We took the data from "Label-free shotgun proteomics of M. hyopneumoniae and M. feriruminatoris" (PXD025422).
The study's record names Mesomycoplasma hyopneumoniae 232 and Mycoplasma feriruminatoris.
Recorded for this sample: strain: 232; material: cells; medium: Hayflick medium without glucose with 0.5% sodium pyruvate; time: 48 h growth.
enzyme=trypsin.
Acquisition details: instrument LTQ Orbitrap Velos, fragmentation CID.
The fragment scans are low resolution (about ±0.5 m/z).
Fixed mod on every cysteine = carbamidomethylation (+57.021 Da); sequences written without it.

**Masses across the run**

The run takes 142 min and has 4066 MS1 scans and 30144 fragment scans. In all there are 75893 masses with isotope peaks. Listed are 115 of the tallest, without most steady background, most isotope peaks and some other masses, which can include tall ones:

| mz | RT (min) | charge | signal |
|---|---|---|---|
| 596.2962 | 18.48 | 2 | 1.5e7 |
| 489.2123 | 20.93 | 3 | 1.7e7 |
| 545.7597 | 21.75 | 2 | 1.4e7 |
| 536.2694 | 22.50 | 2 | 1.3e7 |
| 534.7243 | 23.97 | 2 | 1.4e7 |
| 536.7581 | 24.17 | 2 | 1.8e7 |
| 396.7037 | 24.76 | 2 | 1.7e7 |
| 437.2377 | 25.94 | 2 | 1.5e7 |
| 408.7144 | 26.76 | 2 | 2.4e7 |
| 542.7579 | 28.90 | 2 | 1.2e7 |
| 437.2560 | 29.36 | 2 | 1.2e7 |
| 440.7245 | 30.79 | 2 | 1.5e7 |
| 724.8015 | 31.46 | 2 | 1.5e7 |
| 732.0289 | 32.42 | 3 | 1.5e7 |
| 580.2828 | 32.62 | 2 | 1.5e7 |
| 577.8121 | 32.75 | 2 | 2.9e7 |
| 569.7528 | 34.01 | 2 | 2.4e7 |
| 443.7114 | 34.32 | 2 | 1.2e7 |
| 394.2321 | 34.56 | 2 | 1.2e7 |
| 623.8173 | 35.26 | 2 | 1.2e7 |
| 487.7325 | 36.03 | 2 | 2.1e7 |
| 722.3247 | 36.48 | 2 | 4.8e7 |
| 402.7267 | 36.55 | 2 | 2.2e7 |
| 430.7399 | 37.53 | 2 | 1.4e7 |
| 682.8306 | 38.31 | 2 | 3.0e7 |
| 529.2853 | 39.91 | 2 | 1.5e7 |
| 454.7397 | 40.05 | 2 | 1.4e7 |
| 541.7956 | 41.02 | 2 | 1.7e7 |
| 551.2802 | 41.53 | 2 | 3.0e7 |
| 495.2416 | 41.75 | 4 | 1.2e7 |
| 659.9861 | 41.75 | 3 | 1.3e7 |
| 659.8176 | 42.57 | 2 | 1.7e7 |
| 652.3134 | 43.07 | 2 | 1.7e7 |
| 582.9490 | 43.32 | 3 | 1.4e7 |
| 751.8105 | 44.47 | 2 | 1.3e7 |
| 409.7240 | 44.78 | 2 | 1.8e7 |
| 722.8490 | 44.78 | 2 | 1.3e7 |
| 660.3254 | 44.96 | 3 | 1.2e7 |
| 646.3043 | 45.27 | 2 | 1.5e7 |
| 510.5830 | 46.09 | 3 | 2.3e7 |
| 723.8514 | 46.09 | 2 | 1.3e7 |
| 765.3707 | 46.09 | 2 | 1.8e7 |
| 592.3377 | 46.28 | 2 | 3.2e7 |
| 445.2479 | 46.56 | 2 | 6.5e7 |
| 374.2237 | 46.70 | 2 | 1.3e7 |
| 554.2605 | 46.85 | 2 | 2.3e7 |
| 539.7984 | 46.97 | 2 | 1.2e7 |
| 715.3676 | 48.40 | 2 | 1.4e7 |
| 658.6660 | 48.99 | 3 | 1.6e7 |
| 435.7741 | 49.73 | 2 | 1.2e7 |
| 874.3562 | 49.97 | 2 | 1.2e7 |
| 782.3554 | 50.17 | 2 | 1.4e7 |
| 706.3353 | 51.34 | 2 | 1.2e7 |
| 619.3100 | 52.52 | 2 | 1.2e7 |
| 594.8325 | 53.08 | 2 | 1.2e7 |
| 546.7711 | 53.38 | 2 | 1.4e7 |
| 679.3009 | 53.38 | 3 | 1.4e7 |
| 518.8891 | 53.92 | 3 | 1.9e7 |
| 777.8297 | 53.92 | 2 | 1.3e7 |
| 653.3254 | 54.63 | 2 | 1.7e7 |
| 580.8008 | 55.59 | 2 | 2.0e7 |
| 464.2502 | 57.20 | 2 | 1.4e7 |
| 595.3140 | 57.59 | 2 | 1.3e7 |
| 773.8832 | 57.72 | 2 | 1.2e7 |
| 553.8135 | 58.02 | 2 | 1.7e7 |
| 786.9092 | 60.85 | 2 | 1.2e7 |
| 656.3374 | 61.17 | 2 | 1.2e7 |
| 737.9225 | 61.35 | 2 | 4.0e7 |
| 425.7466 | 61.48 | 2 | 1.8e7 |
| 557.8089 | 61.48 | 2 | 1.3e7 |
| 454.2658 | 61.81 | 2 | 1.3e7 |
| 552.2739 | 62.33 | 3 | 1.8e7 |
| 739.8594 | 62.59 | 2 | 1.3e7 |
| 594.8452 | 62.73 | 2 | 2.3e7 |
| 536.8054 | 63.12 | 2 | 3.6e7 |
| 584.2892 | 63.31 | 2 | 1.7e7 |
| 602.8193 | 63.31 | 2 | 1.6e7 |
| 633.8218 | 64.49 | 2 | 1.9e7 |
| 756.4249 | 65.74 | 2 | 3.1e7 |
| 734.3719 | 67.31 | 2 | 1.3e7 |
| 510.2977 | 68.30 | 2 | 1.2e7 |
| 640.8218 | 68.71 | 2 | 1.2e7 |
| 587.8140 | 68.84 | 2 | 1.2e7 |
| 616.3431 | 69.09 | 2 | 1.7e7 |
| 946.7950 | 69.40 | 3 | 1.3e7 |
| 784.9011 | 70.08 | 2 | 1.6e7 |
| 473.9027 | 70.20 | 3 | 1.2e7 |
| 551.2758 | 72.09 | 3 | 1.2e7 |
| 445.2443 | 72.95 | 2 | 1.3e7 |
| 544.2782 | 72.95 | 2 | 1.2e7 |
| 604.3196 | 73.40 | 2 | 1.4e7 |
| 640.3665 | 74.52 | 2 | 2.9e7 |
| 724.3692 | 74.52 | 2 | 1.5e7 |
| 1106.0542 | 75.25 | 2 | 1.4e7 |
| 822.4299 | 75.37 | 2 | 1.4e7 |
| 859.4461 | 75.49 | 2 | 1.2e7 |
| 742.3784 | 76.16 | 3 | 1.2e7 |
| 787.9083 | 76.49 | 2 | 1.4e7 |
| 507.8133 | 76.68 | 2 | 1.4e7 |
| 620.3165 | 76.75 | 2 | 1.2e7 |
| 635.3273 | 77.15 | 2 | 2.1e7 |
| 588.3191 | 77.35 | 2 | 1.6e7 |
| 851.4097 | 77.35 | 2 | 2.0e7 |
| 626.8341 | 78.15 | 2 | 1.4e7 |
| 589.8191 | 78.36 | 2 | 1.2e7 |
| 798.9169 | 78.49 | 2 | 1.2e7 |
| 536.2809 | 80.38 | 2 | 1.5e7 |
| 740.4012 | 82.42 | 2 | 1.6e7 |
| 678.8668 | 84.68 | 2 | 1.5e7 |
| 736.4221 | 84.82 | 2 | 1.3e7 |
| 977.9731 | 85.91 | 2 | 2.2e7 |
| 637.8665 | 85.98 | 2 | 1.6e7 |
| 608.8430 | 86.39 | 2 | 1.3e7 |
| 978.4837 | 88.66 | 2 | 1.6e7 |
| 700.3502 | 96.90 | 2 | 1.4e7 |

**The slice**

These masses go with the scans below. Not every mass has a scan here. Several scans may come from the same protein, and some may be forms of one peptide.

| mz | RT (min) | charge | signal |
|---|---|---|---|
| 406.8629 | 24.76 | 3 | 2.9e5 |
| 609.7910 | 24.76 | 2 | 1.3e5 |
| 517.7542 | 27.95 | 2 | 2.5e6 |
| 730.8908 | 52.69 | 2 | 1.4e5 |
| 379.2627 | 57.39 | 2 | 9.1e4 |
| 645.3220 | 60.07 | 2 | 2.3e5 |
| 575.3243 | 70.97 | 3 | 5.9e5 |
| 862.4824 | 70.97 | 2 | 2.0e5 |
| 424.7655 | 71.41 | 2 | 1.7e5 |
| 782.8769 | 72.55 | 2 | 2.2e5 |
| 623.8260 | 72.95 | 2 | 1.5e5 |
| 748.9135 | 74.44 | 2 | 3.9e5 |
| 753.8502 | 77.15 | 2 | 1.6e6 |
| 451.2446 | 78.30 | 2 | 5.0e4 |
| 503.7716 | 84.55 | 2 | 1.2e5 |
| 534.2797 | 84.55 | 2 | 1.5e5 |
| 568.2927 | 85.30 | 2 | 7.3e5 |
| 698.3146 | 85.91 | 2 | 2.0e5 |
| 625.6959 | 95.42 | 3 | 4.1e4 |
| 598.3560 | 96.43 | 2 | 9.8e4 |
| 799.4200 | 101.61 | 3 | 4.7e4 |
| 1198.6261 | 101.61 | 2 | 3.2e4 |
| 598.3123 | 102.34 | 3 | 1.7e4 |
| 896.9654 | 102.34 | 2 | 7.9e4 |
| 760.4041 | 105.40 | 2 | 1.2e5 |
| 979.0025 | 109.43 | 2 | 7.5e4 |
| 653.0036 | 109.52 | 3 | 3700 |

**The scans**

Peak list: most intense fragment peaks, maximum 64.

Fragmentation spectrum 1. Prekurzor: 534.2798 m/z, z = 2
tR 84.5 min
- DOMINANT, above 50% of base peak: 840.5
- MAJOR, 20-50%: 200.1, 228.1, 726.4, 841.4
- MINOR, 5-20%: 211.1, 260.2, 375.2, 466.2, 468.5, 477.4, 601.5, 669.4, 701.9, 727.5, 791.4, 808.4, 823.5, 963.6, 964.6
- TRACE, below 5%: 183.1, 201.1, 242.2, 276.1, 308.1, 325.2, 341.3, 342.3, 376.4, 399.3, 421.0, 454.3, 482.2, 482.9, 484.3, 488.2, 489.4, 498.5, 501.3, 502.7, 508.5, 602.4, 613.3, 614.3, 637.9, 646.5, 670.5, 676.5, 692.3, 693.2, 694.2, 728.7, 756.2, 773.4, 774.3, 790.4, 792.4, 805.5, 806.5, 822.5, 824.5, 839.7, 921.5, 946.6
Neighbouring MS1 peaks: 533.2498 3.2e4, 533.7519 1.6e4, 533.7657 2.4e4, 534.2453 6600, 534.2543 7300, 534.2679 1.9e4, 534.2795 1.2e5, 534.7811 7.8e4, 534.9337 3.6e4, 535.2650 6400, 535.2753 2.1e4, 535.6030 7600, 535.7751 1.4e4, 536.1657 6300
Proposed sequence: NLNGFFDIK - very high, 99%
Protein: Methionine--tRNA ligase (metG, Q600P5, Mesomycoplasma hyopneumoniae)
Labelled peaks: [(200.1, "a(2)+"), (211.1, "b(2)-NH3+"), (228.1, "b(2)+"), (242.2, "y(2)-H2O+"), (260.2, "y(2)+"), (325.2, "b(3)-NH3+"), (375.2, "y(3)+"), (376.4, "y(3)+ 13C"), (399.3, "b(4)+"), (477.4, "y(8)++"), (669.4, "y(5)+"), (670.5, "y(5)+ 13C"), (726.4, "y(6)+"), (727.5, "y(6)+ 13C"), (790.4, "b(7)-H2O+"), (791.4, "b(7)-NH3+"), (792.4, "b(7)-NH3+ 13C"), (808.4, "b(7)+"), (822.5, "y(7)-H2O+"), (823.5, "y(7)-NH3+"), (824.5, "y(7)-NH3+ 13C"), (840.5, "y(7)+"), (841.4, "y(7)+ 13C"), (921.5, "b(8)+")]

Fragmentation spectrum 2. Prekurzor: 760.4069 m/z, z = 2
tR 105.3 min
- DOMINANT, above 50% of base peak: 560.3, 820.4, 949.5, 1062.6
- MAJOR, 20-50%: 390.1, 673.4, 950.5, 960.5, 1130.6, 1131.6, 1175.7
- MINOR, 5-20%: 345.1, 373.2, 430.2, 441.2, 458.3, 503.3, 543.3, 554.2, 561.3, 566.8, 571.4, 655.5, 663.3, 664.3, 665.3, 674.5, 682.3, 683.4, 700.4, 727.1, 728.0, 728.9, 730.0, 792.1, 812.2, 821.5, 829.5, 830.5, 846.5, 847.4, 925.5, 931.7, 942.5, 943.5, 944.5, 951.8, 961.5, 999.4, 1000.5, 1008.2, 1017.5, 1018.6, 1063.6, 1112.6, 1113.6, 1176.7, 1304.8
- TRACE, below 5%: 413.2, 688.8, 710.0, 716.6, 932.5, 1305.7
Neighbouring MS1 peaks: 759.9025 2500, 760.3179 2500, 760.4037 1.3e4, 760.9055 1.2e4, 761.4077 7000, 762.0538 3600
Proposed sequence: TNEILEFLGINEK - very high, 99%
Protein: Methionine--tRNA ligase (metG, Q600P5, Mesomycoplasma hyopneumoniae)
Labelled peaks: [(345.1, "b(3)+"), (373.2, "y(3)-NH3+"), (390.1, "y(3)+"), (430.2, "a(4)+"), (441.2, "b(4)-NH3+"), (458.3, "b(4)+"), (503.3, "y(4)+"), (554.2, "b(5)-NH3+"), (560.3, "y(5)+"), (561.3, "y(5)+ 13C"), (571.4, "b(5)+"), (655.5, "y(6)-H2O+"), (673.4, "y(6)+"), (674.5, "y(6)+ 13C"), (682.3, "b(6)-H2O+"), (700.4, "b(6)+"), (710.0, "y(12)++"), (820.4, "y(7)+"), (821.5, "y(7)+ 13C"), (829.5, "b(7)-H2O+"), (830.5, "b(7)-NH3+"), (847.4, "b(7)+"), (942.5, "b(8)-H2O+"), (943.5, "b(8)-NH3+"), (944.5, "b(8)-NH3+ 13C"), (949.5, "y(8)+"), (950.5, "y(8)+ 13C"), (960.5, "b(8)+"), (961.5, "b(8)+ 13C"), (999.4, "b(9)-H2O+"), (1000.5, "b(9)-NH3+"), (1017.5, "b(9)+"), (1018.6, "b(9)+ 13C"), (1062.6, "y(9)+"), (1063.6, "y(9)+ 13C"), (1112.6, "b(10)-H2O+"), (1113.6, "b(10)-NH3+"), (1130.6, "b(10)+"), (1131.6, "b(10)+ 13C"), (1175.7, "y(10)+"), (1176.7, "y(10)+ 13C"), (1304.8, "y(11)+"), (1305.7, "y(11)+ 13C")]

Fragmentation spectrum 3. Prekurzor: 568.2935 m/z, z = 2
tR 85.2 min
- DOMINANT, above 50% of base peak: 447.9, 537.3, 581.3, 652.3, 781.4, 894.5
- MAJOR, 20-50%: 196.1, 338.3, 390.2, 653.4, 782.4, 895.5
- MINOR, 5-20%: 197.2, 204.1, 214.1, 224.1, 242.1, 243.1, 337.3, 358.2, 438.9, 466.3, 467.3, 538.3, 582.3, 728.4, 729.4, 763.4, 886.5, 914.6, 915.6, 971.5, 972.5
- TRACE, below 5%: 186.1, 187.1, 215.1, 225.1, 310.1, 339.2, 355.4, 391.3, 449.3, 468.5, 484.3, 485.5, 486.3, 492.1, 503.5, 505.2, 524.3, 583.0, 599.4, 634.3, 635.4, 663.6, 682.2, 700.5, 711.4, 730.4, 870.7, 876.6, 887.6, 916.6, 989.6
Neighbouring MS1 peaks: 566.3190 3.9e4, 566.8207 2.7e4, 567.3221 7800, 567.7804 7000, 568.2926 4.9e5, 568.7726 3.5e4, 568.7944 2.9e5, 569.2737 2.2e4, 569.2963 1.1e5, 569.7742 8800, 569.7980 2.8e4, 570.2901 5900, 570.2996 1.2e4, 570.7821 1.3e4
Proposed sequence: QILEDFWGK - very high, 99%
Protein: Protein NrdI (nrdI, Q601P4, Mesomycoplasma hyopneumoniae)
Labelled peaks: [(186.1, "y(2)-H2O+"), (204.1, "y(2)+"), (214.1, "a(2)+"), (224.1, "b(2)-H2O+"), (242.1, "b(2)+"), (337.3, "b(3)-H2O+"), (338.3, "b(3)-NH3+"), (355.4, "b(3)+"), (390.2, "y(3)+"), (438.9, "y(7)-H2O++"), (447.9, "y(7)++"), (466.3, "b(4)-H2O+"), (484.3, "b(4)+"), (537.3, "y(4)+"), (538.3, "y(4)+ 13C"), (581.3, "b(5)-H2O+"), (634.3, "y(5)-H2O+"), (635.4, "y(5)-NH3+"), (652.3, "y(5)+"), (653.4, "y(5)+ 13C"), (728.4, "b(6)-H2O+"), (763.4, "y(6)-H2O+"), (781.4, "y(6)+"), (782.4, "y(6)+ 13C"), (876.6, "y(7)-H2O+"), (894.5, "y(7)+"), (895.5, "y(7)+ 13C"), (971.5, "b(8)-H2O+")]

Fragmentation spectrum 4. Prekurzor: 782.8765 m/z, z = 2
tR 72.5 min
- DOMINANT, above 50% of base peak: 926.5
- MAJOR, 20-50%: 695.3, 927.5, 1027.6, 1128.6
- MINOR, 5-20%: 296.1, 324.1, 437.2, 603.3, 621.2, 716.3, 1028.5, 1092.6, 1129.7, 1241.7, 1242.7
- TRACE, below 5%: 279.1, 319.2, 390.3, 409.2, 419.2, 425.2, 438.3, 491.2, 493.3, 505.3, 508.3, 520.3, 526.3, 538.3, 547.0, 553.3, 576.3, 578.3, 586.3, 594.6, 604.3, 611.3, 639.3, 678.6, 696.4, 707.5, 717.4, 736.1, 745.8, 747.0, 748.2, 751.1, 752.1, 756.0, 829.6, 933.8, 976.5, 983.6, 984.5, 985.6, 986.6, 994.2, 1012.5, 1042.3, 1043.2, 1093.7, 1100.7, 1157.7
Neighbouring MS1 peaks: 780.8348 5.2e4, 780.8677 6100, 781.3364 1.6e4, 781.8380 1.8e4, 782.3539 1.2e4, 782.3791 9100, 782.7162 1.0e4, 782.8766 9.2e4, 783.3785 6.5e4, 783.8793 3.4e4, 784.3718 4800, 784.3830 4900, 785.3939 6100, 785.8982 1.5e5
Proposed sequence: CYITTPIYYASGR - very high, 99%
Protein: Methionine--tRNA ligase (metG, Q600P5, Mesomycoplasma hyopneumoniae)
Labelled peaks: [(296.1, "a(2)+"), (324.1, "b(2)+"), (409.2, "a(3)+"), (437.2, "b(3)+"), (438.3, "b(3)+ 13C"), (505.3, "y(9)-H2O++"), (520.3, "b(4)-H2O+"), (538.3, "b(4)+"), (553.3, "y(5)+"), (621.2, "b(5)-H2O+"), (639.3, "b(5)+"), (716.3, "y(6)+"), (717.4, "y(6)+ 13C"), (926.5, "y(8)+"), (927.5, "y(8)+ 13C"), (1027.6, "y(9)+"), (1028.5, "y(9)+ 13C"), (1128.6, "y(10)+"), (1129.7, "y(10)+ 13C"), (1241.7, "y(11)+"), (1242.7, "y(11)+ 13C")]

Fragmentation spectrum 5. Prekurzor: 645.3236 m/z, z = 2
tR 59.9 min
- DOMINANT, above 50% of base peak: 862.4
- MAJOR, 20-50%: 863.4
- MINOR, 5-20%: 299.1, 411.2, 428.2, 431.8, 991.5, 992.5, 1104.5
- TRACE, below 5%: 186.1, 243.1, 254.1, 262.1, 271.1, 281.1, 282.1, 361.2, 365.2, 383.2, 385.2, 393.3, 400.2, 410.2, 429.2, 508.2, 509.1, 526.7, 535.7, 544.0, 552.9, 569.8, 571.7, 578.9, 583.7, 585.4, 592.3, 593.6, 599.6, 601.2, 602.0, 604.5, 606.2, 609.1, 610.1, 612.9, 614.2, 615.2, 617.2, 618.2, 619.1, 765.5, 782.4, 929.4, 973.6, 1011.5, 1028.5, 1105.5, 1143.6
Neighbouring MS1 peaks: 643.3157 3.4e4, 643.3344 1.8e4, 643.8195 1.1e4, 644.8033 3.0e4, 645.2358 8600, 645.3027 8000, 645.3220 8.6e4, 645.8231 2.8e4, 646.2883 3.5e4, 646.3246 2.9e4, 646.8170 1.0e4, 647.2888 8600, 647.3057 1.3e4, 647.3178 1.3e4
Proposed sequence: ANLEPQEFVDK - very high, 99%
Protein: Methionine--tRNA ligase (metG, Q600P5, Mesomycoplasma hyopneumoniae)
Labelled peaks: [(186.1, "b(2)+"), (299.1, "b(3)+"), (361.2, "y(3)+"), (383.2, "y(6)++"), (400.2, "a(4)+"), (410.2, "b(4)-H2O+"), (411.2, "b(4)-NH3+"), (428.2, "b(4)+"), (429.2, "b(4)+ 13C"), (431.8, "y(7)++"), (552.9, "y(9)++"), (610.1, "y(10)++"), (619.1, "y(5)-H2O+"), (782.4, "b(7)+"), (862.4, "y(7)+"), (863.4, "y(7)+ 13C"), (929.4, "b(8)+"), (991.5, "y(8)+"), (992.5, "y(8)+ 13C"), (1028.5, "b(9)+"), (1104.5, "y(9)+"), (1105.5, "y(9)+ 13C")]

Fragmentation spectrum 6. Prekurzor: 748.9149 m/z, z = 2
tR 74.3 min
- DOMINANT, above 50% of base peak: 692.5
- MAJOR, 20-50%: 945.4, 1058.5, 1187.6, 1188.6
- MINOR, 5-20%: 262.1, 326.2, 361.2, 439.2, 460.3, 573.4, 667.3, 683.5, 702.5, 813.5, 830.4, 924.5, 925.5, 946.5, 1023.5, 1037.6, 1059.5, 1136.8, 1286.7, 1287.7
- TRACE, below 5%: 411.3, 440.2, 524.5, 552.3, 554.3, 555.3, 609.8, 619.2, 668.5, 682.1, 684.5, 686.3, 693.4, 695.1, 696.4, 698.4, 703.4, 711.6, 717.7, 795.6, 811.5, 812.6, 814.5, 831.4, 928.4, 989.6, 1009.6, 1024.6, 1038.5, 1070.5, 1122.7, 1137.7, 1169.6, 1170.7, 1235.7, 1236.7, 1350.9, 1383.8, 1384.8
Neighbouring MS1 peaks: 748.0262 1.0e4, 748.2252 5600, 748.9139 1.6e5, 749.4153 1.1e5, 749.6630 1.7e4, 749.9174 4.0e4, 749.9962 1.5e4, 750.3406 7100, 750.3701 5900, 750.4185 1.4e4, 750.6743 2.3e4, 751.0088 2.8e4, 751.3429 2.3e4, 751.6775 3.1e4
Proposed sequence: IPVEIDQELVVDK - very high, 99%
Protein: Protein NrdI (nrdI, Q601P4, Mesomycoplasma hyopneumoniae)
Labelled peaks: [(262.1, "y(2)+"), (361.2, "y(3)+"), (411.3, "a(4)+"), (439.2, "b(4)+"), (440.2, "b(4)+ 13C"), (460.3, "y(4)+"), (524.5, "a(5)+"), (552.3, "b(5)+"), (573.4, "y(5)+"), (667.3, "b(6)+"), (683.5, "y(12)-H2O++"), (692.5, "y(12)++"), (702.5, "y(6)+"), (703.4, "y(6)+ 13C"), (813.5, "y(7)-NH3+"), (814.5, "y(7)-NH3+ 13C"), (830.4, "y(7)+"), (831.4, "y(7)+ 13C"), (924.5, "b(8)+"), (925.5, "b(8)+ 13C"), (928.4, "y(8)-NH3+"), (945.4, "y(8)+"), (946.5, "y(8)+ 13C"), (1009.6, "a(9)+"), (1037.6, "b(9)+"), (1038.5, "b(9)+ 13C"), (1058.5, "y(9)+"), (1059.5, "y(9)+ 13C"), (1169.6, "y(10)-H2O+"), (1187.6, "y(10)+"), (1188.6, "y(10)+ 13C"), (1235.7, "b(11)+"), (1236.7, "b(11)+ 13C"), (1286.7, "y(11)+"), (1287.7, "y(11)+ 13C"), (1383.8, "y(12)+"), (1384.8, "y(12)+ 13C")]

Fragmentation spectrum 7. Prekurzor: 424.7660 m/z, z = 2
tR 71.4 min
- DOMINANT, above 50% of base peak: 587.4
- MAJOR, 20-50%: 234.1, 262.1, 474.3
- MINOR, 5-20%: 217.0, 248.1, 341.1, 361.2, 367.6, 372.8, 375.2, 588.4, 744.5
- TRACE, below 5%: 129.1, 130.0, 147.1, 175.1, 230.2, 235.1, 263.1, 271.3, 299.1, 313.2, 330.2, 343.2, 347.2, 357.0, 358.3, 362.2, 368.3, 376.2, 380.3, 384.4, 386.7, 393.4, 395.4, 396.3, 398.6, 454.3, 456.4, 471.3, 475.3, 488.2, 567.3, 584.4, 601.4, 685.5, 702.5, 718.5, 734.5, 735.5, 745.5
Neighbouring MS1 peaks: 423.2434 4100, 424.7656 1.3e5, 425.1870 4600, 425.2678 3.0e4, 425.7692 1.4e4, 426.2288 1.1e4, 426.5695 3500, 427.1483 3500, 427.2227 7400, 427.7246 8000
Proposed sequence: NFLLITK - very high, 99%
Protein: Methionine--tRNA ligase (metG, Q600P5, Mesomycoplasma hyopneumoniae)
Labelled peaks: [(130.0, "y(1)-NH3+"), (147.1, "y(1)+"), (234.1, "a(2)+"), (248.1, "y(2)+"), (262.1, "b(2)+"), (358.3, "b(3)-NH3+"), (361.2, "y(3)+"), (362.2, "y(3)+ 13C"), (375.2, "b(3)+"), (376.2, "b(3)+ 13C"), (471.3, "b(4)-NH3+"), (474.3, "y(4)+"), (475.3, "y(4)+ 13C"), (488.2, "b(4)+"), (587.4, "y(5)+"), (588.4, "y(5)+ 13C"), (601.4, "b(5)+"), (734.5, "y(6)+"), (735.5, "y(6)+ 13C")]

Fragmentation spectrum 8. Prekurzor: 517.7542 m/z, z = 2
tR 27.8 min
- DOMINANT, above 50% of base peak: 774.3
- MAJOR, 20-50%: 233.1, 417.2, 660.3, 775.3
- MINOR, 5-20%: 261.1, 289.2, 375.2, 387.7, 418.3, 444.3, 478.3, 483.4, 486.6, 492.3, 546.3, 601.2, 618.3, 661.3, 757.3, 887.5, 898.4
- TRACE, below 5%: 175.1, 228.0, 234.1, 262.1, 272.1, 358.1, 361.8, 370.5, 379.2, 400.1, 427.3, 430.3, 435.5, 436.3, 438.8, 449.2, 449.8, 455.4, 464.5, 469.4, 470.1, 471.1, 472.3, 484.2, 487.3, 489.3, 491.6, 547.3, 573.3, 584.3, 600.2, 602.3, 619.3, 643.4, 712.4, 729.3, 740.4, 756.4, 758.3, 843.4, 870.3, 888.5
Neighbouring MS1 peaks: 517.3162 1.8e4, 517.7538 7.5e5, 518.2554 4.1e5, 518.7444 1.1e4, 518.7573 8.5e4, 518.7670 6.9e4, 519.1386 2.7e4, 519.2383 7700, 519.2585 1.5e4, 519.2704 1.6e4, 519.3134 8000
Proposed sequence: FLNNEQNR - very high, 99%
Protein: Protein NrdI (nrdI, Q601P4, Mesomycoplasma hyopneumoniae)
Labelled peaks: [(175.1, "y(1)+"), (233.1, "a(2)+"), (261.1, "b(2)+"), (272.1, "y(2)-NH3+"), (289.2, "y(2)+"), (358.1, "b(3)-NH3+"), (375.2, "b(3)+"), (387.7, "y(6)++"), (400.1, "y(3)-NH3+"), (417.2, "y(3)+"), (418.3, "y(3)+ 13C"), (444.3, "y(7)++"), (472.3, "b(4)-NH3+"), (489.3, "b(4)+"), (546.3, "y(4)+"), (547.3, "y(4)+ 13C"), (600.2, "b(5)-H2O+"), (601.2, "b(5)-NH3+"), (602.3, "b(5)-NH3+ 13C"), (618.3, "b(5)+"), (619.3, "b(5)+ 13C"), (660.3, "y(5)+"), (661.3, "y(5)+ 13C"), (729.3, "b(6)-NH3+"), (756.4, "y(6)-H2O+"), (757.3, "y(6)-NH3+"), (758.3, "y(6)-NH3+ 13C"), (774.3, "y(6)+"), (775.3, "y(6)+ 13C"), (887.5, "y(7)+"), (888.5, "y(7)+ 13C")]

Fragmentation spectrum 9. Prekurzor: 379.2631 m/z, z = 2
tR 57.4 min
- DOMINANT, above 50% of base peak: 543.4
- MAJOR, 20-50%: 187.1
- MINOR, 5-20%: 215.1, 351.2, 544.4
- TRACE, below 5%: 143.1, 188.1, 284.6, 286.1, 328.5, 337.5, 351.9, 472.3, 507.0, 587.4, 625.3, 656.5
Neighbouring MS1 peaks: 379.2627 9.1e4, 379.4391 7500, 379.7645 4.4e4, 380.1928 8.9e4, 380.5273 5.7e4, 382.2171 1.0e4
Proposed sequence: TIALIVK - moderate, 70%
Protein: Methionine--tRNA ligase (metG, Q600P5, Mesomycoplasma hyopneumoniae), if the peptide is right
Labelled peaks: [(187.1, "a(2)+"), (215.1, "b(2)+"), (472.3, "y(4)+"), (543.4, "y(5)+"), (544.4, "y(5)+ 13C")]

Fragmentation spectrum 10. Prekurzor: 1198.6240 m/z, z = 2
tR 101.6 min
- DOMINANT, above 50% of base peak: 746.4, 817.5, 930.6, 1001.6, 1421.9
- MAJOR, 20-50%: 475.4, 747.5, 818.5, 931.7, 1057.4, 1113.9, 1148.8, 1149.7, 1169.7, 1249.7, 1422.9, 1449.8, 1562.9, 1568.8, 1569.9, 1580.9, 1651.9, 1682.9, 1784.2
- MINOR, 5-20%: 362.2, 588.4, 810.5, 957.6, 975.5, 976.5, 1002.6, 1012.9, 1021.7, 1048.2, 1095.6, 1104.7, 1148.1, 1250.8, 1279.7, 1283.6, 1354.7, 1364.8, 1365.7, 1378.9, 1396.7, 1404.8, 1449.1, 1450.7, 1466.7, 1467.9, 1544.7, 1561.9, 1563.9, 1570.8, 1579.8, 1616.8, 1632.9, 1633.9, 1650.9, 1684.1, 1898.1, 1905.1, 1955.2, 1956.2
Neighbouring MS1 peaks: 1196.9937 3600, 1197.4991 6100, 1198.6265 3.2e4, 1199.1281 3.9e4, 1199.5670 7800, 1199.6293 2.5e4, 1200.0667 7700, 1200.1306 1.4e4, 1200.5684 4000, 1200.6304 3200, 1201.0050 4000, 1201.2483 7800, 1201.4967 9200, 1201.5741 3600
Proposed sequence: AVIASGNTNFGDTFALAGTIISQK - very high, 99%
Protein: Protein NrdI (nrdI, Q601P4, Mesomycoplasma hyopneumoniae)
Labelled peaks: [(362.2, "y(3)+"), (475.4, "y(4)+"), (588.4, "y(5)+"), (746.4, "y(7)+"), (747.5, "y(7)+ 13C"), (810.5, "b(9)-H2O+"), (817.5, "y(8)+"), (818.5, "y(8)+ 13C"), (930.6, "y(9)+"), (931.7, "y(9)+ 13C"), (957.6, "b(10)-H2O+"), (975.5, "b(10)+"), (976.5, "b(10)+ 13C"), (1001.6, "y(10)+"), (1002.6, "y(10)+ 13C"), (1021.7, "y(20)++"), (1048.2, "y(21)-H2O++"), (1057.4, "y(21)++"), (1113.9, "y(22)++"), (1148.8, "y(11)+"), (1149.7, "y(11)+ 13C"), (1249.7, "y(12)+"), (1250.8, "y(12)+ 13C"), (1364.8, "y(13)+"), (1365.7, "y(13)+ 13C"), (1404.8, "y(14)-NH3+"), (1421.9, "y(14)+"), (1422.9, "y(14)+ 13C"), (1449.8, "b(15)-NH3+"), (1450.7, "b(15)-NH3+ 13C"), (1466.7, "b(15)+"), (1561.9, "b(16)-H2O+"), (1562.9, "b(16)-NH3+"), (1563.9, "b(16)-NH3+ 13C"), (1568.8, "y(15)+"), (1569.9, "y(15)+ 13C"), (1579.8, "b(16)+"), (1632.9, "b(17)-H2O+"), (1633.9, "b(17)-H2O+ 13C"), (1650.9, "b(17)+"), (1682.9, "y(16)+"), (1684.1, "y(16)+ 13C"), (1784.2, "y(17)+"), (1898.1, "y(18)+"), (1905.1, "b(20)-NH3+"), (1955.2, "y(19)+"), (1956.2, "y(19)+ 13C")]

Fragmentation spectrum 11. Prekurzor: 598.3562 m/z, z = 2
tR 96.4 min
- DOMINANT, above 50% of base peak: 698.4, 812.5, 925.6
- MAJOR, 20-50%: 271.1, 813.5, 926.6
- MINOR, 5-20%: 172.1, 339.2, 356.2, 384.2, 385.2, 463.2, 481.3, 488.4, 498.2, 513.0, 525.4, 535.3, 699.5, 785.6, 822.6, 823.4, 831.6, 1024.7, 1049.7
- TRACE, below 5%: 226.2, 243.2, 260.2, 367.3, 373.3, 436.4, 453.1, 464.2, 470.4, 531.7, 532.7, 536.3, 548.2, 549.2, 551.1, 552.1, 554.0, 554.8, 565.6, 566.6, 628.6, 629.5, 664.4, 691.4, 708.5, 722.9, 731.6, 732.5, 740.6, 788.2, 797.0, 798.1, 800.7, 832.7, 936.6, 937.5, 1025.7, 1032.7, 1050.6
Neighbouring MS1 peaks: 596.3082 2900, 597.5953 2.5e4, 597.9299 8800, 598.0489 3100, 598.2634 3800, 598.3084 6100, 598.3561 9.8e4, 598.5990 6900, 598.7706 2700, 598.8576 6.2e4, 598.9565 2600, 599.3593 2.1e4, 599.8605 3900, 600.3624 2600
Proposed sequence: GNVINPLDLLK - very high, 99%
Protein: Methionine--tRNA ligase (metG, Q600P5, Mesomycoplasma hyopneumoniae)
Labelled peaks: [(172.1, "b(2)+"), (260.2, "y(2)+"), (271.1, "b(3)+"), (367.3, "b(4)-NH3+"), (373.3, "y(3)+"), (384.2, "b(4)+"), (481.3, "b(5)-NH3+"), (488.4, "y(4)+"), (498.2, "b(5)+"), (513.0, "y(9)++"), (691.4, "b(7)-NH3+"), (698.4, "y(6)+"), (699.5, "y(6)+ 13C"), (708.5, "b(7)+"), (812.5, "y(7)+"), (813.5, "y(7)+ 13C"), (925.6, "y(8)+"), (926.6, "y(8)+ 13C"), (936.6, "b(9)+"), (1024.7, "y(9)+"), (1025.7, "y(9)+ 13C"), (1032.7, "b(10)-NH3+"), (1049.7, "b(10)+"), (1050.6, "b(10)+ 13C")]

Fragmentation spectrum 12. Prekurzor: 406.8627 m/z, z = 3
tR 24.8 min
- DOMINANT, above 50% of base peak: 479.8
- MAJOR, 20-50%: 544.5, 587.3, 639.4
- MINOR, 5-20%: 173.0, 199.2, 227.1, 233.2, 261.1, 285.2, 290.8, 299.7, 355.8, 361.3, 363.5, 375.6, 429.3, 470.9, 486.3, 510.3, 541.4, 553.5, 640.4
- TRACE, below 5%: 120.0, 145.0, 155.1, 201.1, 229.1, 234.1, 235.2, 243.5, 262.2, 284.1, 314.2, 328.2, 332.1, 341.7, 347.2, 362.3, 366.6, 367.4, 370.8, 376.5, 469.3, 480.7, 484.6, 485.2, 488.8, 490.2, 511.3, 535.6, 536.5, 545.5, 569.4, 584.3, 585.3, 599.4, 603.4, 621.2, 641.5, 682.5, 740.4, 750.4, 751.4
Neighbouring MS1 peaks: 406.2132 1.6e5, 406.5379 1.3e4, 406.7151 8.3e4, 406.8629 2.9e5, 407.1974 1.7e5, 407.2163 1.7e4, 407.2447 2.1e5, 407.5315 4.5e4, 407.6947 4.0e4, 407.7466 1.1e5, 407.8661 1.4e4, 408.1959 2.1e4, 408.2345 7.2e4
Proposed sequence: LFTGSDEHGQK - high, 85%
Protein: Methionine--tRNA ligase (metG, Q600P5, Mesomycoplasma hyopneumoniae)
Labelled peaks: [(233.2, "a(2)+"), (261.1, "b(2)+"), (299.7, "y(5)++"), (429.3, "y(8)++"), (479.8, "y(9)++"), (544.5, "y(10)-H2O++"), (553.5, "y(10)++"), (750.4, "b(7)+"), (751.4, "b(7)+ 13C")]

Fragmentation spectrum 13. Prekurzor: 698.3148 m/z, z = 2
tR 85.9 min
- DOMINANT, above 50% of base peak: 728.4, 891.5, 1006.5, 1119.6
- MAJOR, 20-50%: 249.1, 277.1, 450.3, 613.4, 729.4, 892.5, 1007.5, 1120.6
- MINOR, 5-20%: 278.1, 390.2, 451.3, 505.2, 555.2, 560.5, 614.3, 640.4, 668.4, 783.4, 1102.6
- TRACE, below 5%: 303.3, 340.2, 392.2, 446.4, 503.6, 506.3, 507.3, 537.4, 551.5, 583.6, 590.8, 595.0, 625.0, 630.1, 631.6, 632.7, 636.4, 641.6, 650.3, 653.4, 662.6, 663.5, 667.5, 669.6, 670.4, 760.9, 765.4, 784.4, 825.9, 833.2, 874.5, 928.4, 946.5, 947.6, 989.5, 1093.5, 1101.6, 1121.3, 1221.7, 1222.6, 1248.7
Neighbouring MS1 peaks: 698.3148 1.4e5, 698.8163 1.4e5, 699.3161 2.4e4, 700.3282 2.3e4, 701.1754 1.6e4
Proposed sequence: FEIDYDYFQR - very high, 99%
Protein: Methionine--tRNA ligase (metG, Q600P5, Mesomycoplasma hyopneumoniae)
Labelled peaks: [(249.1, "a(2)+"), (277.1, "b(2)+"), (303.3, "y(2)+"), (390.2, "b(3)+"), (446.4, "y(6)++"), (450.3, "y(3)+"), (451.3, "y(3)+ 13C"), (505.2, "b(4)+"), (506.3, "b(4)+ 13C"), (560.5, "y(8)++"), (613.4, "y(4)+"), (614.3, "y(4)+ 13C"), (625.0, "y(9)++"), (640.4, "a(5)+"), (650.3, "b(5)-H2O+"), (668.4, "b(5)+"), (669.6, "b(5)+ 13C"), (728.4, "y(5)+"), (729.4, "y(5)+ 13C"), (765.4, "b(6)-H2O+"), (783.4, "b(6)+"), (784.4, "b(6)+ 13C"), (891.5, "y(6)+"), (892.5, "y(6)+ 13C"), (928.4, "b(7)-H2O+"), (946.5, "b(7)+"), (947.6, "b(7)+ 13C"), (989.5, "y(7)-NH3+"), (1006.5, "y(7)+"), (1007.5, "y(7)+ 13C"), (1093.5, "b(8)+"), (1101.6, "y(8)-H2O+"), (1102.6, "y(8)-NH3+"), (1119.6, "y(8)+"), (1120.6, "y(8)+ 13C"), (1221.7, "b(9)+"), (1222.6, "b(9)+ 13C"), (1248.7, "y(9)+")]

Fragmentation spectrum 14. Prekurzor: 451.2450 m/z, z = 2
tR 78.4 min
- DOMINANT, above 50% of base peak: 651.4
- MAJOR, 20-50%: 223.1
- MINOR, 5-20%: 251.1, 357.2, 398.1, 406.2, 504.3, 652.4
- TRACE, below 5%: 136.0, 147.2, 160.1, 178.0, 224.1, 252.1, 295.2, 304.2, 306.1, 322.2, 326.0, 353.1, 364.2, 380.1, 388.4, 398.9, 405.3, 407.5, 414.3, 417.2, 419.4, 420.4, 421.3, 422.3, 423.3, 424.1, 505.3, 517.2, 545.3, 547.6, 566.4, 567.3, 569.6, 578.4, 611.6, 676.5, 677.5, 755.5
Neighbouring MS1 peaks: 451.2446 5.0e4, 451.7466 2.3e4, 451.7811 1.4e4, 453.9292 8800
Proposed sequence: SYFFPIK - very high, 99%
Protein: Methionine--tRNA ligase (metG, Q600P5, Mesomycoplasma hyopneumoniae)
Labelled peaks: [(136.0, "imm(Y)"), (223.1, "a(2)+"), (251.1, "b(2)+"), (357.2, "y(3)+"), (380.1, "b(3)-H2O+"), (398.1, "b(3)+"), (398.9, "b(3)+ 13C"), (504.3, "y(4)+"), (505.3, "y(4)+ 13C"), (545.3, "b(4)+"), (651.4, "y(5)+"), (652.4, "y(5)+ 13C")]

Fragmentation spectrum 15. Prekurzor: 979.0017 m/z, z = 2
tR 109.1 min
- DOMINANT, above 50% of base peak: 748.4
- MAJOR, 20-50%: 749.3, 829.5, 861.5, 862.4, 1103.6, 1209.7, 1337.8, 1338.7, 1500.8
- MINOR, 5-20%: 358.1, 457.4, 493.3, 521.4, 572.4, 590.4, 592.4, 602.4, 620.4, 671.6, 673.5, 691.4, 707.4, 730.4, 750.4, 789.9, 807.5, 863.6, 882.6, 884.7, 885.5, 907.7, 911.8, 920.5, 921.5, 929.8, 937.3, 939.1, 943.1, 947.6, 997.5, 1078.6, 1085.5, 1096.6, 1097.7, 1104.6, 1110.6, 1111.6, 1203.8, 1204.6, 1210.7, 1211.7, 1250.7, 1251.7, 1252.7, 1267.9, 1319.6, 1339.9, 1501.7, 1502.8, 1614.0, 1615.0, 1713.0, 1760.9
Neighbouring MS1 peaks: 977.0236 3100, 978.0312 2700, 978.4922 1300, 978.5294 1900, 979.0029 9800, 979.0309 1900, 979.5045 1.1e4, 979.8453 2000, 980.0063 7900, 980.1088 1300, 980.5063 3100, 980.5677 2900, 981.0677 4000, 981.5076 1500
Proposed sequence: VPFLYSFELLGTNDDVK - very high, 99%
Protein: Protein NrdI (nrdI, Q601P4, Mesomycoplasma hyopneumoniae)
Labelled peaks: [(457.4, "b(4)+"), (572.4, "y(5)-H2O+"), (590.4, "y(5)+"), (592.4, "a(5)+"), (602.4, "b(5)-H2O+"), (620.4, "b(5)+"), (673.5, "y(6)-H2O+"), (691.4, "y(6)+"), (707.4, "b(6)+"), (730.4, "y(7)-H2O+"), (748.4, "y(7)+"), (749.3, "y(7)+ 13C"), (807.5, "y(14)++"), (861.5, "y(8)+"), (862.4, "y(8)+ 13C"), (920.5, "y(16)-H2O++"), (929.8, "y(16)++"), (1078.6, "b(9)-H2O+"), (1096.6, "b(9)+"), (1097.7, "b(9)+ 13C"), (1103.6, "y(10)+"), (1104.6, "y(10)+ 13C"), (1209.7, "b(10)+"), (1210.7, "b(10)+ 13C"), (1250.7, "y(11)+"), (1319.6, "y(12)-H2O+"), (1337.8, "y(12)+"), (1338.7, "y(12)+ 13C"), (1500.8, "y(13)+"), (1501.7, "y(13)+ 13C"), (1614.0, "y(14)+"), (1615.0, "y(14)+ 13C"), (1760.9, "y(15)+")]

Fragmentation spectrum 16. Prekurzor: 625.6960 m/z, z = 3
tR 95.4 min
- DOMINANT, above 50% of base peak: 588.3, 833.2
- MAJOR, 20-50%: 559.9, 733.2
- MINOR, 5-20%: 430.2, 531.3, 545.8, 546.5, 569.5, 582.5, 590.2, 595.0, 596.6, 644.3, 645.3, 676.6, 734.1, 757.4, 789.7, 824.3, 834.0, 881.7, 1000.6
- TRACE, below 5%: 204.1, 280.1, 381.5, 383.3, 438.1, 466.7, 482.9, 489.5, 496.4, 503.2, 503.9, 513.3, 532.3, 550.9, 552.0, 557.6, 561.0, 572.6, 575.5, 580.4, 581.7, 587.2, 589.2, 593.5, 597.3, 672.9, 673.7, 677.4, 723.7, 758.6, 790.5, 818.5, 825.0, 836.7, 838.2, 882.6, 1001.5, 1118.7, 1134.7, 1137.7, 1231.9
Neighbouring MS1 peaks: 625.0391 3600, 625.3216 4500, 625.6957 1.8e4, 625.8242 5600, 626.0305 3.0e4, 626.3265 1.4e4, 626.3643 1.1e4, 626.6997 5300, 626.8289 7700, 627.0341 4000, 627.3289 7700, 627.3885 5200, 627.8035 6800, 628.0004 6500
Proposed sequence: LPSIILTHGWLITPEGK - very high, 99%
Protein: Methionine--tRNA ligase (metG, Q600P5, Mesomycoplasma hyopneumoniae)
Labelled peaks: [(204.1, "y(2)+"), (280.1, "b(3)-H2O+"), (430.2, "y(4)+"), (513.3, "y(5)-H2O+"), (531.3, "y(5)+"), (532.3, "y(5)+ 13C"), (559.9, "b(10)++"), (569.5, "y(10)++"), (588.3, "y(16)+++"), (644.3, "y(6)+"), (645.3, "y(6)+ 13C"), (672.9, "b(12)++"), (676.6, "y(12)++"), (733.2, "y(13)++"), (757.4, "y(7)+"), (758.6, "y(7)+ 13C"), (789.7, "y(14)++"), (824.3, "y(15)-H2O++ or y(15)-NH3++"), (833.2, "y(15)++"), (881.7, "y(16)++"), (1000.6, "y(9)+"), (1001.5, "y(9)+ 13C"), (1118.7, "b(10)+"), (1137.7, "y(10)+")]

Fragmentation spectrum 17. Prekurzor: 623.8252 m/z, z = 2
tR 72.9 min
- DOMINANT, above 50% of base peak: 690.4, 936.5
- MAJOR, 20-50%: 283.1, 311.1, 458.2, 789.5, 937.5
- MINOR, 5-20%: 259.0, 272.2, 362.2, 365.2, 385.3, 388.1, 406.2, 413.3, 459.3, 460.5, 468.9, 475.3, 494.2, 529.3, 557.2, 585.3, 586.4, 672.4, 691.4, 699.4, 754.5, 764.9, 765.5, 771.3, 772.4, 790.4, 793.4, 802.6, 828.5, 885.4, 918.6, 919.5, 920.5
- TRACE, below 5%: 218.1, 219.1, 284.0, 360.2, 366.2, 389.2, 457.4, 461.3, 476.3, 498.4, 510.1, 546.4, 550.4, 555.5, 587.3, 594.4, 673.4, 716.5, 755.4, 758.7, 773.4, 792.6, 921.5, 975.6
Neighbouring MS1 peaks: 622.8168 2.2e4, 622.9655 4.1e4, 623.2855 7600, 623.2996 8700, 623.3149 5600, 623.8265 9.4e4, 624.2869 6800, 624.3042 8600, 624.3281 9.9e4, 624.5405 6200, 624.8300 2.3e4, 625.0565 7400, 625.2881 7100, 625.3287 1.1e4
Proposed sequence: FYFVSQINTK - very high, 99%
Protein: Methionine--tRNA ligase (metG, Q600P5, Mesomycoplasma hyopneumoniae)
Labelled peaks: [(283.1, "a(2)+"), (311.1, "b(2)+"), (362.2, "y(3)+"), (458.2, "b(3)+"), (459.3, "b(3)+ 13C"), (468.9, "y(8)++"), (475.3, "y(4)+"), (476.3, "y(4)+ 13C"), (529.3, "a(4)+"), (550.4, "y(9)++"), (557.2, "b(4)+"), (585.3, "y(5)-H2O+"), (672.4, "y(6)-H2O+"), (690.4, "y(6)+"), (691.4, "y(6)+ 13C"), (754.5, "b(6)-H2O+"), (772.4, "b(6)+ or y(7)-NH3+"), (789.5, "y(7)+"), (790.4, "y(7)+ 13C"), (885.4, "b(7)+"), (936.5, "y(8)+"), (937.5, "y(8)+ 13C")]

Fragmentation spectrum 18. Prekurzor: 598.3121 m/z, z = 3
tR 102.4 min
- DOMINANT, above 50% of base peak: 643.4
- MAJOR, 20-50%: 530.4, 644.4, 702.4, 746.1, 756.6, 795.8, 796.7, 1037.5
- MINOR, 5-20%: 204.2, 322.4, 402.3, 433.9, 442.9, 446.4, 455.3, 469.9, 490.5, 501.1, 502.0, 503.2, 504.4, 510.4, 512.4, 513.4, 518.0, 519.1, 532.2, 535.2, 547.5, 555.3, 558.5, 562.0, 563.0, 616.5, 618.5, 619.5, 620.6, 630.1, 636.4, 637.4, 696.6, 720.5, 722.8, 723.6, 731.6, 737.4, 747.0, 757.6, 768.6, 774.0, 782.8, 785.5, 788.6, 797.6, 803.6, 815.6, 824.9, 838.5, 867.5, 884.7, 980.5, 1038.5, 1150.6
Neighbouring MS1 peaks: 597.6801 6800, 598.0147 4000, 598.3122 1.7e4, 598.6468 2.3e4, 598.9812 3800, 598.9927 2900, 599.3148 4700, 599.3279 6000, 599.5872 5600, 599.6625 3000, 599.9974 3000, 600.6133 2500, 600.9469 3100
Proposed sequence: SNFWTDSAQIIQVVGK - very high, 99%
Protein: Methionine--tRNA ligase (metG, Q600P5, Mesomycoplasma hyopneumoniae)
Labelled peaks: [(204.2, "y(2)+"), (322.4, "y(6)++"), (402.3, "y(4)+"), (442.9, "y(8)++"), (446.4, "b(8)-H2O++"), (455.3, "b(8)++"), (510.4, "b(9)-H2O++"), (512.4, "y(5)-H2O+"), (530.4, "y(5)+"), (535.2, "b(4)+"), (630.1, "y(12)++"), (636.4, "b(5)+"), (643.4, "y(6)+"), (644.4, "y(6)+ 13C"), (696.6, "b(12)++"), (722.8, "y(13)++"), (746.1, "b(13)++"), (756.6, "y(7)+"), (757.6, "y(7)+ 13C"), (795.8, "b(14)++"), (796.7, "y(14)++"), (838.5, "b(7)+"), (884.7, "y(8)+"), (1037.5, "b(9)+"), (1038.5, "b(9)+ 13C"), (1150.6, "b(10)+")]

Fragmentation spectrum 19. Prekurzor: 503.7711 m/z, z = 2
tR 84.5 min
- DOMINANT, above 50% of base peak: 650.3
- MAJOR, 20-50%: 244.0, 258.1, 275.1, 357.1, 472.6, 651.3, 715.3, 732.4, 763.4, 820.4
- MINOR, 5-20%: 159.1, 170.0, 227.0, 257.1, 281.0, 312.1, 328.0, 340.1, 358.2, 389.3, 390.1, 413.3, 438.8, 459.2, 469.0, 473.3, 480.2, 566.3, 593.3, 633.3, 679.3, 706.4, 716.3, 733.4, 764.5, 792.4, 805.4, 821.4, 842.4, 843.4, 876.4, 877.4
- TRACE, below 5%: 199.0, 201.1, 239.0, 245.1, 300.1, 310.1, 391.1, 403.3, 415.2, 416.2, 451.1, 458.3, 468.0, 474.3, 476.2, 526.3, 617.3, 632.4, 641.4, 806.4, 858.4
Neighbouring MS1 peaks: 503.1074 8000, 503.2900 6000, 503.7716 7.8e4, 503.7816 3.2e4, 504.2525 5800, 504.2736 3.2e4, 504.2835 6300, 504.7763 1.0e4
Proposed sequence: WGIFLDQK - high, 85%
Protein: Methionine--tRNA ligase (metG, Q600P5, Mesomycoplasma hyopneumoniae)
Labelled peaks: [(244.0, "b(2)+"), (257.1, "y(2)-H2O+"), (258.1, "y(2)-NH3+"), (275.1, "y(2)+"), (340.1, "b(3)-NH3+"), (357.1, "b(3)+"), (358.2, "b(3)+ 13C"), (390.1, "y(3)+"), (391.1, "y(3)+ 13C"), (476.2, "a(4)+"), (617.3, "b(5)+"), (632.4, "y(5)-H2O+"), (633.3, "y(5)-NH3+"), (650.3, "y(5)+"), (651.3, "y(5)+ 13C"), (732.4, "b(6)+"), (733.4, "b(6)+ 13C"), (763.4, "y(6)+"), (764.5, "y(6)+ 13C"), (820.4, "y(7)+"), (821.4, "y(7)+ 13C"), (842.4, "b(7)-H2O+")]

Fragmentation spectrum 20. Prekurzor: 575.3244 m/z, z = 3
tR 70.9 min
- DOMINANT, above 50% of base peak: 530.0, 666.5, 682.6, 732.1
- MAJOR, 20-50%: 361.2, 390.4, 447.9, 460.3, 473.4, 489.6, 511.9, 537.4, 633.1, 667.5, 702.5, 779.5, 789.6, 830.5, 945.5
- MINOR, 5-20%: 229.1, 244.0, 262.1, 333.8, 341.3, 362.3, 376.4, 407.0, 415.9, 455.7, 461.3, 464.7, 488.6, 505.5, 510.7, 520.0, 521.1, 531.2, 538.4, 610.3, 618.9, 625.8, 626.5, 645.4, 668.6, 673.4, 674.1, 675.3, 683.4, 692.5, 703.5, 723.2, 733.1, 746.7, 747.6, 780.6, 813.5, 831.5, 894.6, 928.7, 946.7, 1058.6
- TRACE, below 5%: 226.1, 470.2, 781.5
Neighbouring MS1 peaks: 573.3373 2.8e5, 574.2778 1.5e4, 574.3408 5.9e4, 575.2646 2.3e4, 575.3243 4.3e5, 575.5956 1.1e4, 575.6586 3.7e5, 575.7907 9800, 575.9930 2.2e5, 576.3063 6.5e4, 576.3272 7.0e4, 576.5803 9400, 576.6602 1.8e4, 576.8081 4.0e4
Against scan 6, this peptide measures about 227.14 Da heavier. Recurring here: that scan's y(2)+, y(3)+, y(4)+, y(6)+, y(7)+, y(8)+, y(9)+ and y(12)++. Shifted by that mass: scan 6's b(4)+ to 666.5 (b(6)+ here), b(5)+ to 779.5 (b(7)+ here), b(6)+ to 894.6 (b(8)+ here).
Proposed sequence: ARIPVEIDQELVVDK - very high, 99%
Protein: Protein NrdI (nrdI, Q601P4, Mesomycoplasma hyopneumoniae)
Labelled peaks: [(262.1, "y(2)+"), (333.8, "b(6)++"), (341.3, "b(3)+"), (361.2, "y(3)+"), (362.3, "y(3)+ 13C"), (390.4, "b(7)++"), (415.9, "y(7)++"), (447.9, "b(8)++"), (460.3, "y(4)+"), (461.3, "y(4)+ 13C"), (473.4, "y(8)++"), (511.9, "b(9)++"), (530.0, "y(9)++"), (537.4, "b(5)+"), (538.4, "b(5)+ 13C"), (633.1, "b(11)++"), (666.5, "b(6)+"), (667.5, "b(6)+ 13C"), (673.4, "b(12)-H2O++"), (682.6, "b(12)++"), (692.5, "y(12)++"), (702.5, "y(6)+"), (703.5, "y(6)+ 13C"), (723.2, "b(13)-H2O++"), (732.1, "b(13)++"), (779.5, "b(7)+"), (780.6, "b(7)+ 13C"), (789.6, "b(14)++"), (813.5, "y(7)-NH3+"), (830.5, "y(7)+"), (831.5, "y(7)+ 13C"), (894.6, "b(8)+"), (945.5, "y(8)+"), (946.7, "y(8)+ 13C"), (1058.6, "y(9)+")]

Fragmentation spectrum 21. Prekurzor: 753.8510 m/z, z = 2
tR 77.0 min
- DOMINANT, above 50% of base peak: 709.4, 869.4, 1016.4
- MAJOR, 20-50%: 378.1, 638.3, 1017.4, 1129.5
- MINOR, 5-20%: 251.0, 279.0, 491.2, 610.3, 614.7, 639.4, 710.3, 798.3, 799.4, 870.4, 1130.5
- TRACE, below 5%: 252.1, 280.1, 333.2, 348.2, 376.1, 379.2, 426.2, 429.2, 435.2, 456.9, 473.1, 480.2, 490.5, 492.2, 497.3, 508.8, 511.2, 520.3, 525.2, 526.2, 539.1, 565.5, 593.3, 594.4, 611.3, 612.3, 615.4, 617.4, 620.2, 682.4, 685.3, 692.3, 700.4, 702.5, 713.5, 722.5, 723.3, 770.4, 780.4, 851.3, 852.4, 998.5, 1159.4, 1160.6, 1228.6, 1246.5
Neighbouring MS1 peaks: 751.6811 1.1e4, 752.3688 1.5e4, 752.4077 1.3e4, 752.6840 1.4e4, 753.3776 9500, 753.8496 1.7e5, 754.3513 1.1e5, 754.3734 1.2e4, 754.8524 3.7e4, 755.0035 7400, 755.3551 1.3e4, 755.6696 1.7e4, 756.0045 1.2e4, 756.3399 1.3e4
Proposed sequence: DYVLFCPTYSGGK - very high, 99%
Protein: Protein NrdI (nrdI, Q601P4, Mesomycoplasma hyopneumoniae)
Labelled peaks: [(251.0, "a(2)+"), (279.0, "b(2)+"), (348.2, "y(4)+"), (378.1, "b(3)+"), (379.2, "b(3)+ 13C"), (435.2, "y(8)++"), (491.2, "b(4)+"), (492.2, "b(4)+ 13C"), (508.8, "y(9)++"), (511.2, "y(5)+"), (565.5, "y(10)++"), (610.3, "a(5)+"), (614.7, "y(11)++"), (638.3, "b(5)+"), (639.4, "b(5)+ 13C"), (709.4, "y(7)+"), (710.3, "y(7)+ 13C"), (770.4, "a(6)+"), (780.4, "b(6)-H2O+"), (798.3, "b(6)+"), (799.4, "b(6)+ 13C"), (851.3, "y(8)-H2O+"), (852.4, "y(8)-NH3+"), (869.4, "y(8)+"), (870.4, "y(8)+ 13C"), (1016.4, "y(9)+"), (1017.4, "y(9)+ 13C"), (1129.5, "y(10)+"), (1130.5, "y(10)+ 13C"), (1159.4, "b(9)+"), (1160.6, "b(9)+ 13C"), (1246.5, "b(10)+")]

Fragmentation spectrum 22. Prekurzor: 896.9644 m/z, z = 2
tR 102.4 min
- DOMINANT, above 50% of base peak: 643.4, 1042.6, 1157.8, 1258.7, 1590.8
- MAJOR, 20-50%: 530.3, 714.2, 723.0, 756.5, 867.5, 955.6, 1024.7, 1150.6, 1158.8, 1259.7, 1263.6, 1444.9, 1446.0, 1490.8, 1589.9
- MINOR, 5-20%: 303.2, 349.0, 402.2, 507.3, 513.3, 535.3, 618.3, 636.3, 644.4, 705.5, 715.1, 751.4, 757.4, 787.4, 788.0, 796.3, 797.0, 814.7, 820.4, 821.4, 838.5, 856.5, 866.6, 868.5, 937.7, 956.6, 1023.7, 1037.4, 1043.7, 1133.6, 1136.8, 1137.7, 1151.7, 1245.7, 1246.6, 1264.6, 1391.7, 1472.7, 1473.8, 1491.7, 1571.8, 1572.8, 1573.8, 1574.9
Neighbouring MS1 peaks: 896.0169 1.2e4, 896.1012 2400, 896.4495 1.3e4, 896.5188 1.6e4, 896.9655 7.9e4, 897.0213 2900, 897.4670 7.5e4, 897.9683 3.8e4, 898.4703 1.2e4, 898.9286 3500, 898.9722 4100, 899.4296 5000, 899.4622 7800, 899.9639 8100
Same neutral mass as scan 18, in a different charge state and at about the same time. The peaks in common include scan 18's b(7)+, b(9)+, b(10)+, y(4)+, y(5)+, y(6)+, y(7)+ and y(13)++.
Proposed sequence: SNFWTDSAQIIQVVGK - very high, 99%
Protein: Methionine--tRNA ligase (metG, Q600P5, Mesomycoplasma hyopneumoniae)
Labelled peaks: [(303.2, "y(3)+"), (349.0, "b(3)+"), (402.2, "y(4)+"), (507.3, "a(4)+"), (513.3, "y(5)-NH3+"), (530.3, "y(5)+"), (535.3, "b(4)+"), (618.3, "b(5)-H2O+"), (636.3, "b(5)+"), (643.4, "y(6)+"), (644.4, "y(6)+ 13C"), (723.0, "y(13)++"), (751.4, "b(6)+"), (756.5, "y(7)+"), (757.4, "y(7)+ 13C"), (820.4, "b(7)-H2O+"), (838.5, "b(7)+"), (866.6, "y(8)-H2O+"), (867.5, "y(8)-NH3+"), (868.5, "y(8)-NH3+ 13C"), (937.7, "y(9)-H2O+"), (955.6, "y(9)+"), (956.6, "y(9)+ 13C"), (1037.4, "b(9)+"), (1042.6, "y(10)+"), (1043.7, "y(10)+ 13C"), (1150.6, "b(10)+"), (1151.7, "b(10)+ 13C"), (1157.8, "y(11)+"), (1158.8, "y(11)+ 13C"), (1245.7, "b(11)-H2O+"), (1246.6, "b(11)-NH3+"), (1258.7, "y(12)+"), (1259.7, "y(12)+ 13C"), (1263.6, "b(11)+"), (1264.6, "b(11)+ 13C"), (1391.7, "b(12)+"), (1444.9, "y(13)+"), (1446.0, "y(13)+ 13C"), (1472.7, "b(13)-H2O+"), (1473.8, "b(13)-NH3+"), (1490.8, "b(13)+"), (1491.7, "b(13)+ 13C"), (1571.8, "b(14)-H2O+"), (1572.8, "b(14)-NH3+"), (1573.8, "b(14)-NH3+ 13C"), (1589.9, "b(14)+"), (1590.8, "b(14)+ 13C")]

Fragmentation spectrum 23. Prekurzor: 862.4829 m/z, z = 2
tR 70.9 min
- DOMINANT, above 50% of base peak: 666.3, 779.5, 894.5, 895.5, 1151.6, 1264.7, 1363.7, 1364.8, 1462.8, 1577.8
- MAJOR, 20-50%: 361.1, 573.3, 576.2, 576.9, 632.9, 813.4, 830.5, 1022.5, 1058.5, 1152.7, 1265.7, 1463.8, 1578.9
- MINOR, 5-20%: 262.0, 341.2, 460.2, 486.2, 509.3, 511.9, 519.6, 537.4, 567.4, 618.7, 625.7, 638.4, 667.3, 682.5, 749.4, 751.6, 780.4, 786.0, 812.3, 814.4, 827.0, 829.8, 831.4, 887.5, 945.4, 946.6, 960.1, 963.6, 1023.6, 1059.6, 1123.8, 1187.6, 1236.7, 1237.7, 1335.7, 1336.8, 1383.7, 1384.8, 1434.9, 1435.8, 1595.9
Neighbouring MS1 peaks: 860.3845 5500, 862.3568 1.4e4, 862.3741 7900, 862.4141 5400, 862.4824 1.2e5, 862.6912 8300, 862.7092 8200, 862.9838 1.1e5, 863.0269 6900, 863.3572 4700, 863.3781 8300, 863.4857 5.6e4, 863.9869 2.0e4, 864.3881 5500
The same neutral mass as scan 20, at another charge and at about the same time. Recurring here: that scan's b(11)++, b(12)++, y(2)+, y(3)+, y(4)+, y(7)+, y(8)+ and y(9)+.
Proposed sequence: ARIPVEIDQELVVDK - very high, 99%
Protein: Protein NrdI (nrdI, Q601P4, Mesomycoplasma hyopneumoniae)
Labelled peaks: [(262.0, "y(2)+"), (341.2, "b(3)+"), (361.1, "y(3)+"), (460.2, "y(4)+"), (509.3, "a(5)+"), (511.9, "b(9)++"), (537.4, "b(5)+"), (573.3, "y(5)+"), (576.2, "b(10)++"), (632.9, "b(11)++"), (638.4, "a(6)+"), (666.3, "b(6)+"), (667.3, "b(6)+ 13C"), (682.5, "b(12)++"), (749.4, "y(13)++"), (751.6, "a(7)+"), (779.5, "b(7)+"), (780.4, "b(7)+ 13C"), (812.3, "y(7)-H2O+"), (813.4, "y(7)-NH3+"), (814.4, "y(7)-NH3+ 13C"), (827.0, "y(14)++"), (830.5, "y(7)+"), (831.4, "y(7)+ 13C"), (894.5, "b(8)+"), (895.5, "b(8)+ 13C"), (945.4, "y(8)+"), (946.6, "y(8)+ 13C"), (1022.5, "b(9)+"), (1023.6, "b(9)+ 13C"), (1058.5, "y(9)+"), (1059.6, "y(9)+ 13C"), (1151.6, "b(10)+"), (1152.7, "b(10)+ 13C"), (1187.6, "y(10)+"), (1236.7, "a(11)+"), (1264.7, "b(11)+"), (1265.7, "b(11)+ 13C"), (1335.7, "a(12)+"), (1363.7, "b(12)+"), (1364.8, "b(12)+ 13C"), (1383.7, "y(12)+"), (1384.8, "y(12)+ 13C"), (1434.9, "a(13)+"), (1462.8, "b(13)+"), (1463.8, "b(13)+ 13C"), (1577.8, "b(14)+"), (1578.9, "b(14)+ 13C")]

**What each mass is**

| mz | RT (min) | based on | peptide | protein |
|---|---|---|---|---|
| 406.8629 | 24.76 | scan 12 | LFTGSDEHGQK | metG |
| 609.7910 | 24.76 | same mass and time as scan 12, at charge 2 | LFTGSDEHGQK | metG |
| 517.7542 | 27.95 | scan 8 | FLNNEQNR | nrdI |
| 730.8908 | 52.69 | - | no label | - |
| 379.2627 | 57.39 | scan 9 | TIALIVK (uncertain) | metG, if the peptide is right |
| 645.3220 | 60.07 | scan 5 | ANLEPQEFVDK | metG |
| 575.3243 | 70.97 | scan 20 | ARIPVEIDQELVVDK | nrdI |
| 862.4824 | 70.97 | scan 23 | ARIPVEIDQELVVDK | nrdI |
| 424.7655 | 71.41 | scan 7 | NFLLITK | metG |
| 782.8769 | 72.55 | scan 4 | CYITTPIYYASGR | metG |
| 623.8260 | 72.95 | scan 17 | FYFVSQINTK | metG |
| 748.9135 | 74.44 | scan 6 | IPVEIDQELVVDK | nrdI |
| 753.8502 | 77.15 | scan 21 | DYVLFCPTYSGGK | nrdI |
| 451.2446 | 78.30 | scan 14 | SYFFPIK | metG |
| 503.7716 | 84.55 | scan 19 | WGIFLDQK | metG |
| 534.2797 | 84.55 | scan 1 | NLNGFFDIK | metG |
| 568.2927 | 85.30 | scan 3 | QILEDFWGK | nrdI |
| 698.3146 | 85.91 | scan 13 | FEIDYDYFQR | metG |
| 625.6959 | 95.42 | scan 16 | LPSIILTHGWLITPEGK | metG |
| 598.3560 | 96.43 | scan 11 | GNVINPLDLLK | metG |
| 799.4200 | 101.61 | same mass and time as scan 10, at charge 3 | AVIASGNTNFGDTFALAGTIISQK | nrdI |
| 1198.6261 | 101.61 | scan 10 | AVIASGNTNFGDTFALAGTIISQK | nrdI |
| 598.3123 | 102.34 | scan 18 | SNFWTDSAQIIQVVGK | metG |
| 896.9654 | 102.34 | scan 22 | SNFWTDSAQIIQVVGK | metG |
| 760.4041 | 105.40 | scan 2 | TNEILEFLGINEK | metG |
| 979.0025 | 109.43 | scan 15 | VPFLYSFELLGTNDDVK | nrdI |
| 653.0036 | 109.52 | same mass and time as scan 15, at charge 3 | VPFLYSFELLGTNDDVK | nrdI |

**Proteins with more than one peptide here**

- Scans 1, 2, 4, 5, 7, 11, 12, 13, 14, 16, 17, 18, 19 and 22: 13 peptides of Methionine--tRNA ligase (metG, Q600P5, Mesomycoplasma hyopneumoniae). These scans cover residues 12-24, 52-62, 70-80, 92-101, 169-175, 222-229, 261-276, 297-313, 319-329, 338-347, 435-443 and 480-499 of its 520 residues. Scan 9 may belong here too.
- Scans 3, 6, 8, 10, 15, 20, 21 and 23: 7 peptides of Protein NrdI (nrdI, Q601P4, Mesomycoplasma hyopneumoniae). These scans cover residues 50-77, 91-98, 103-126, 129-145 and 149-157 of its 157 residues.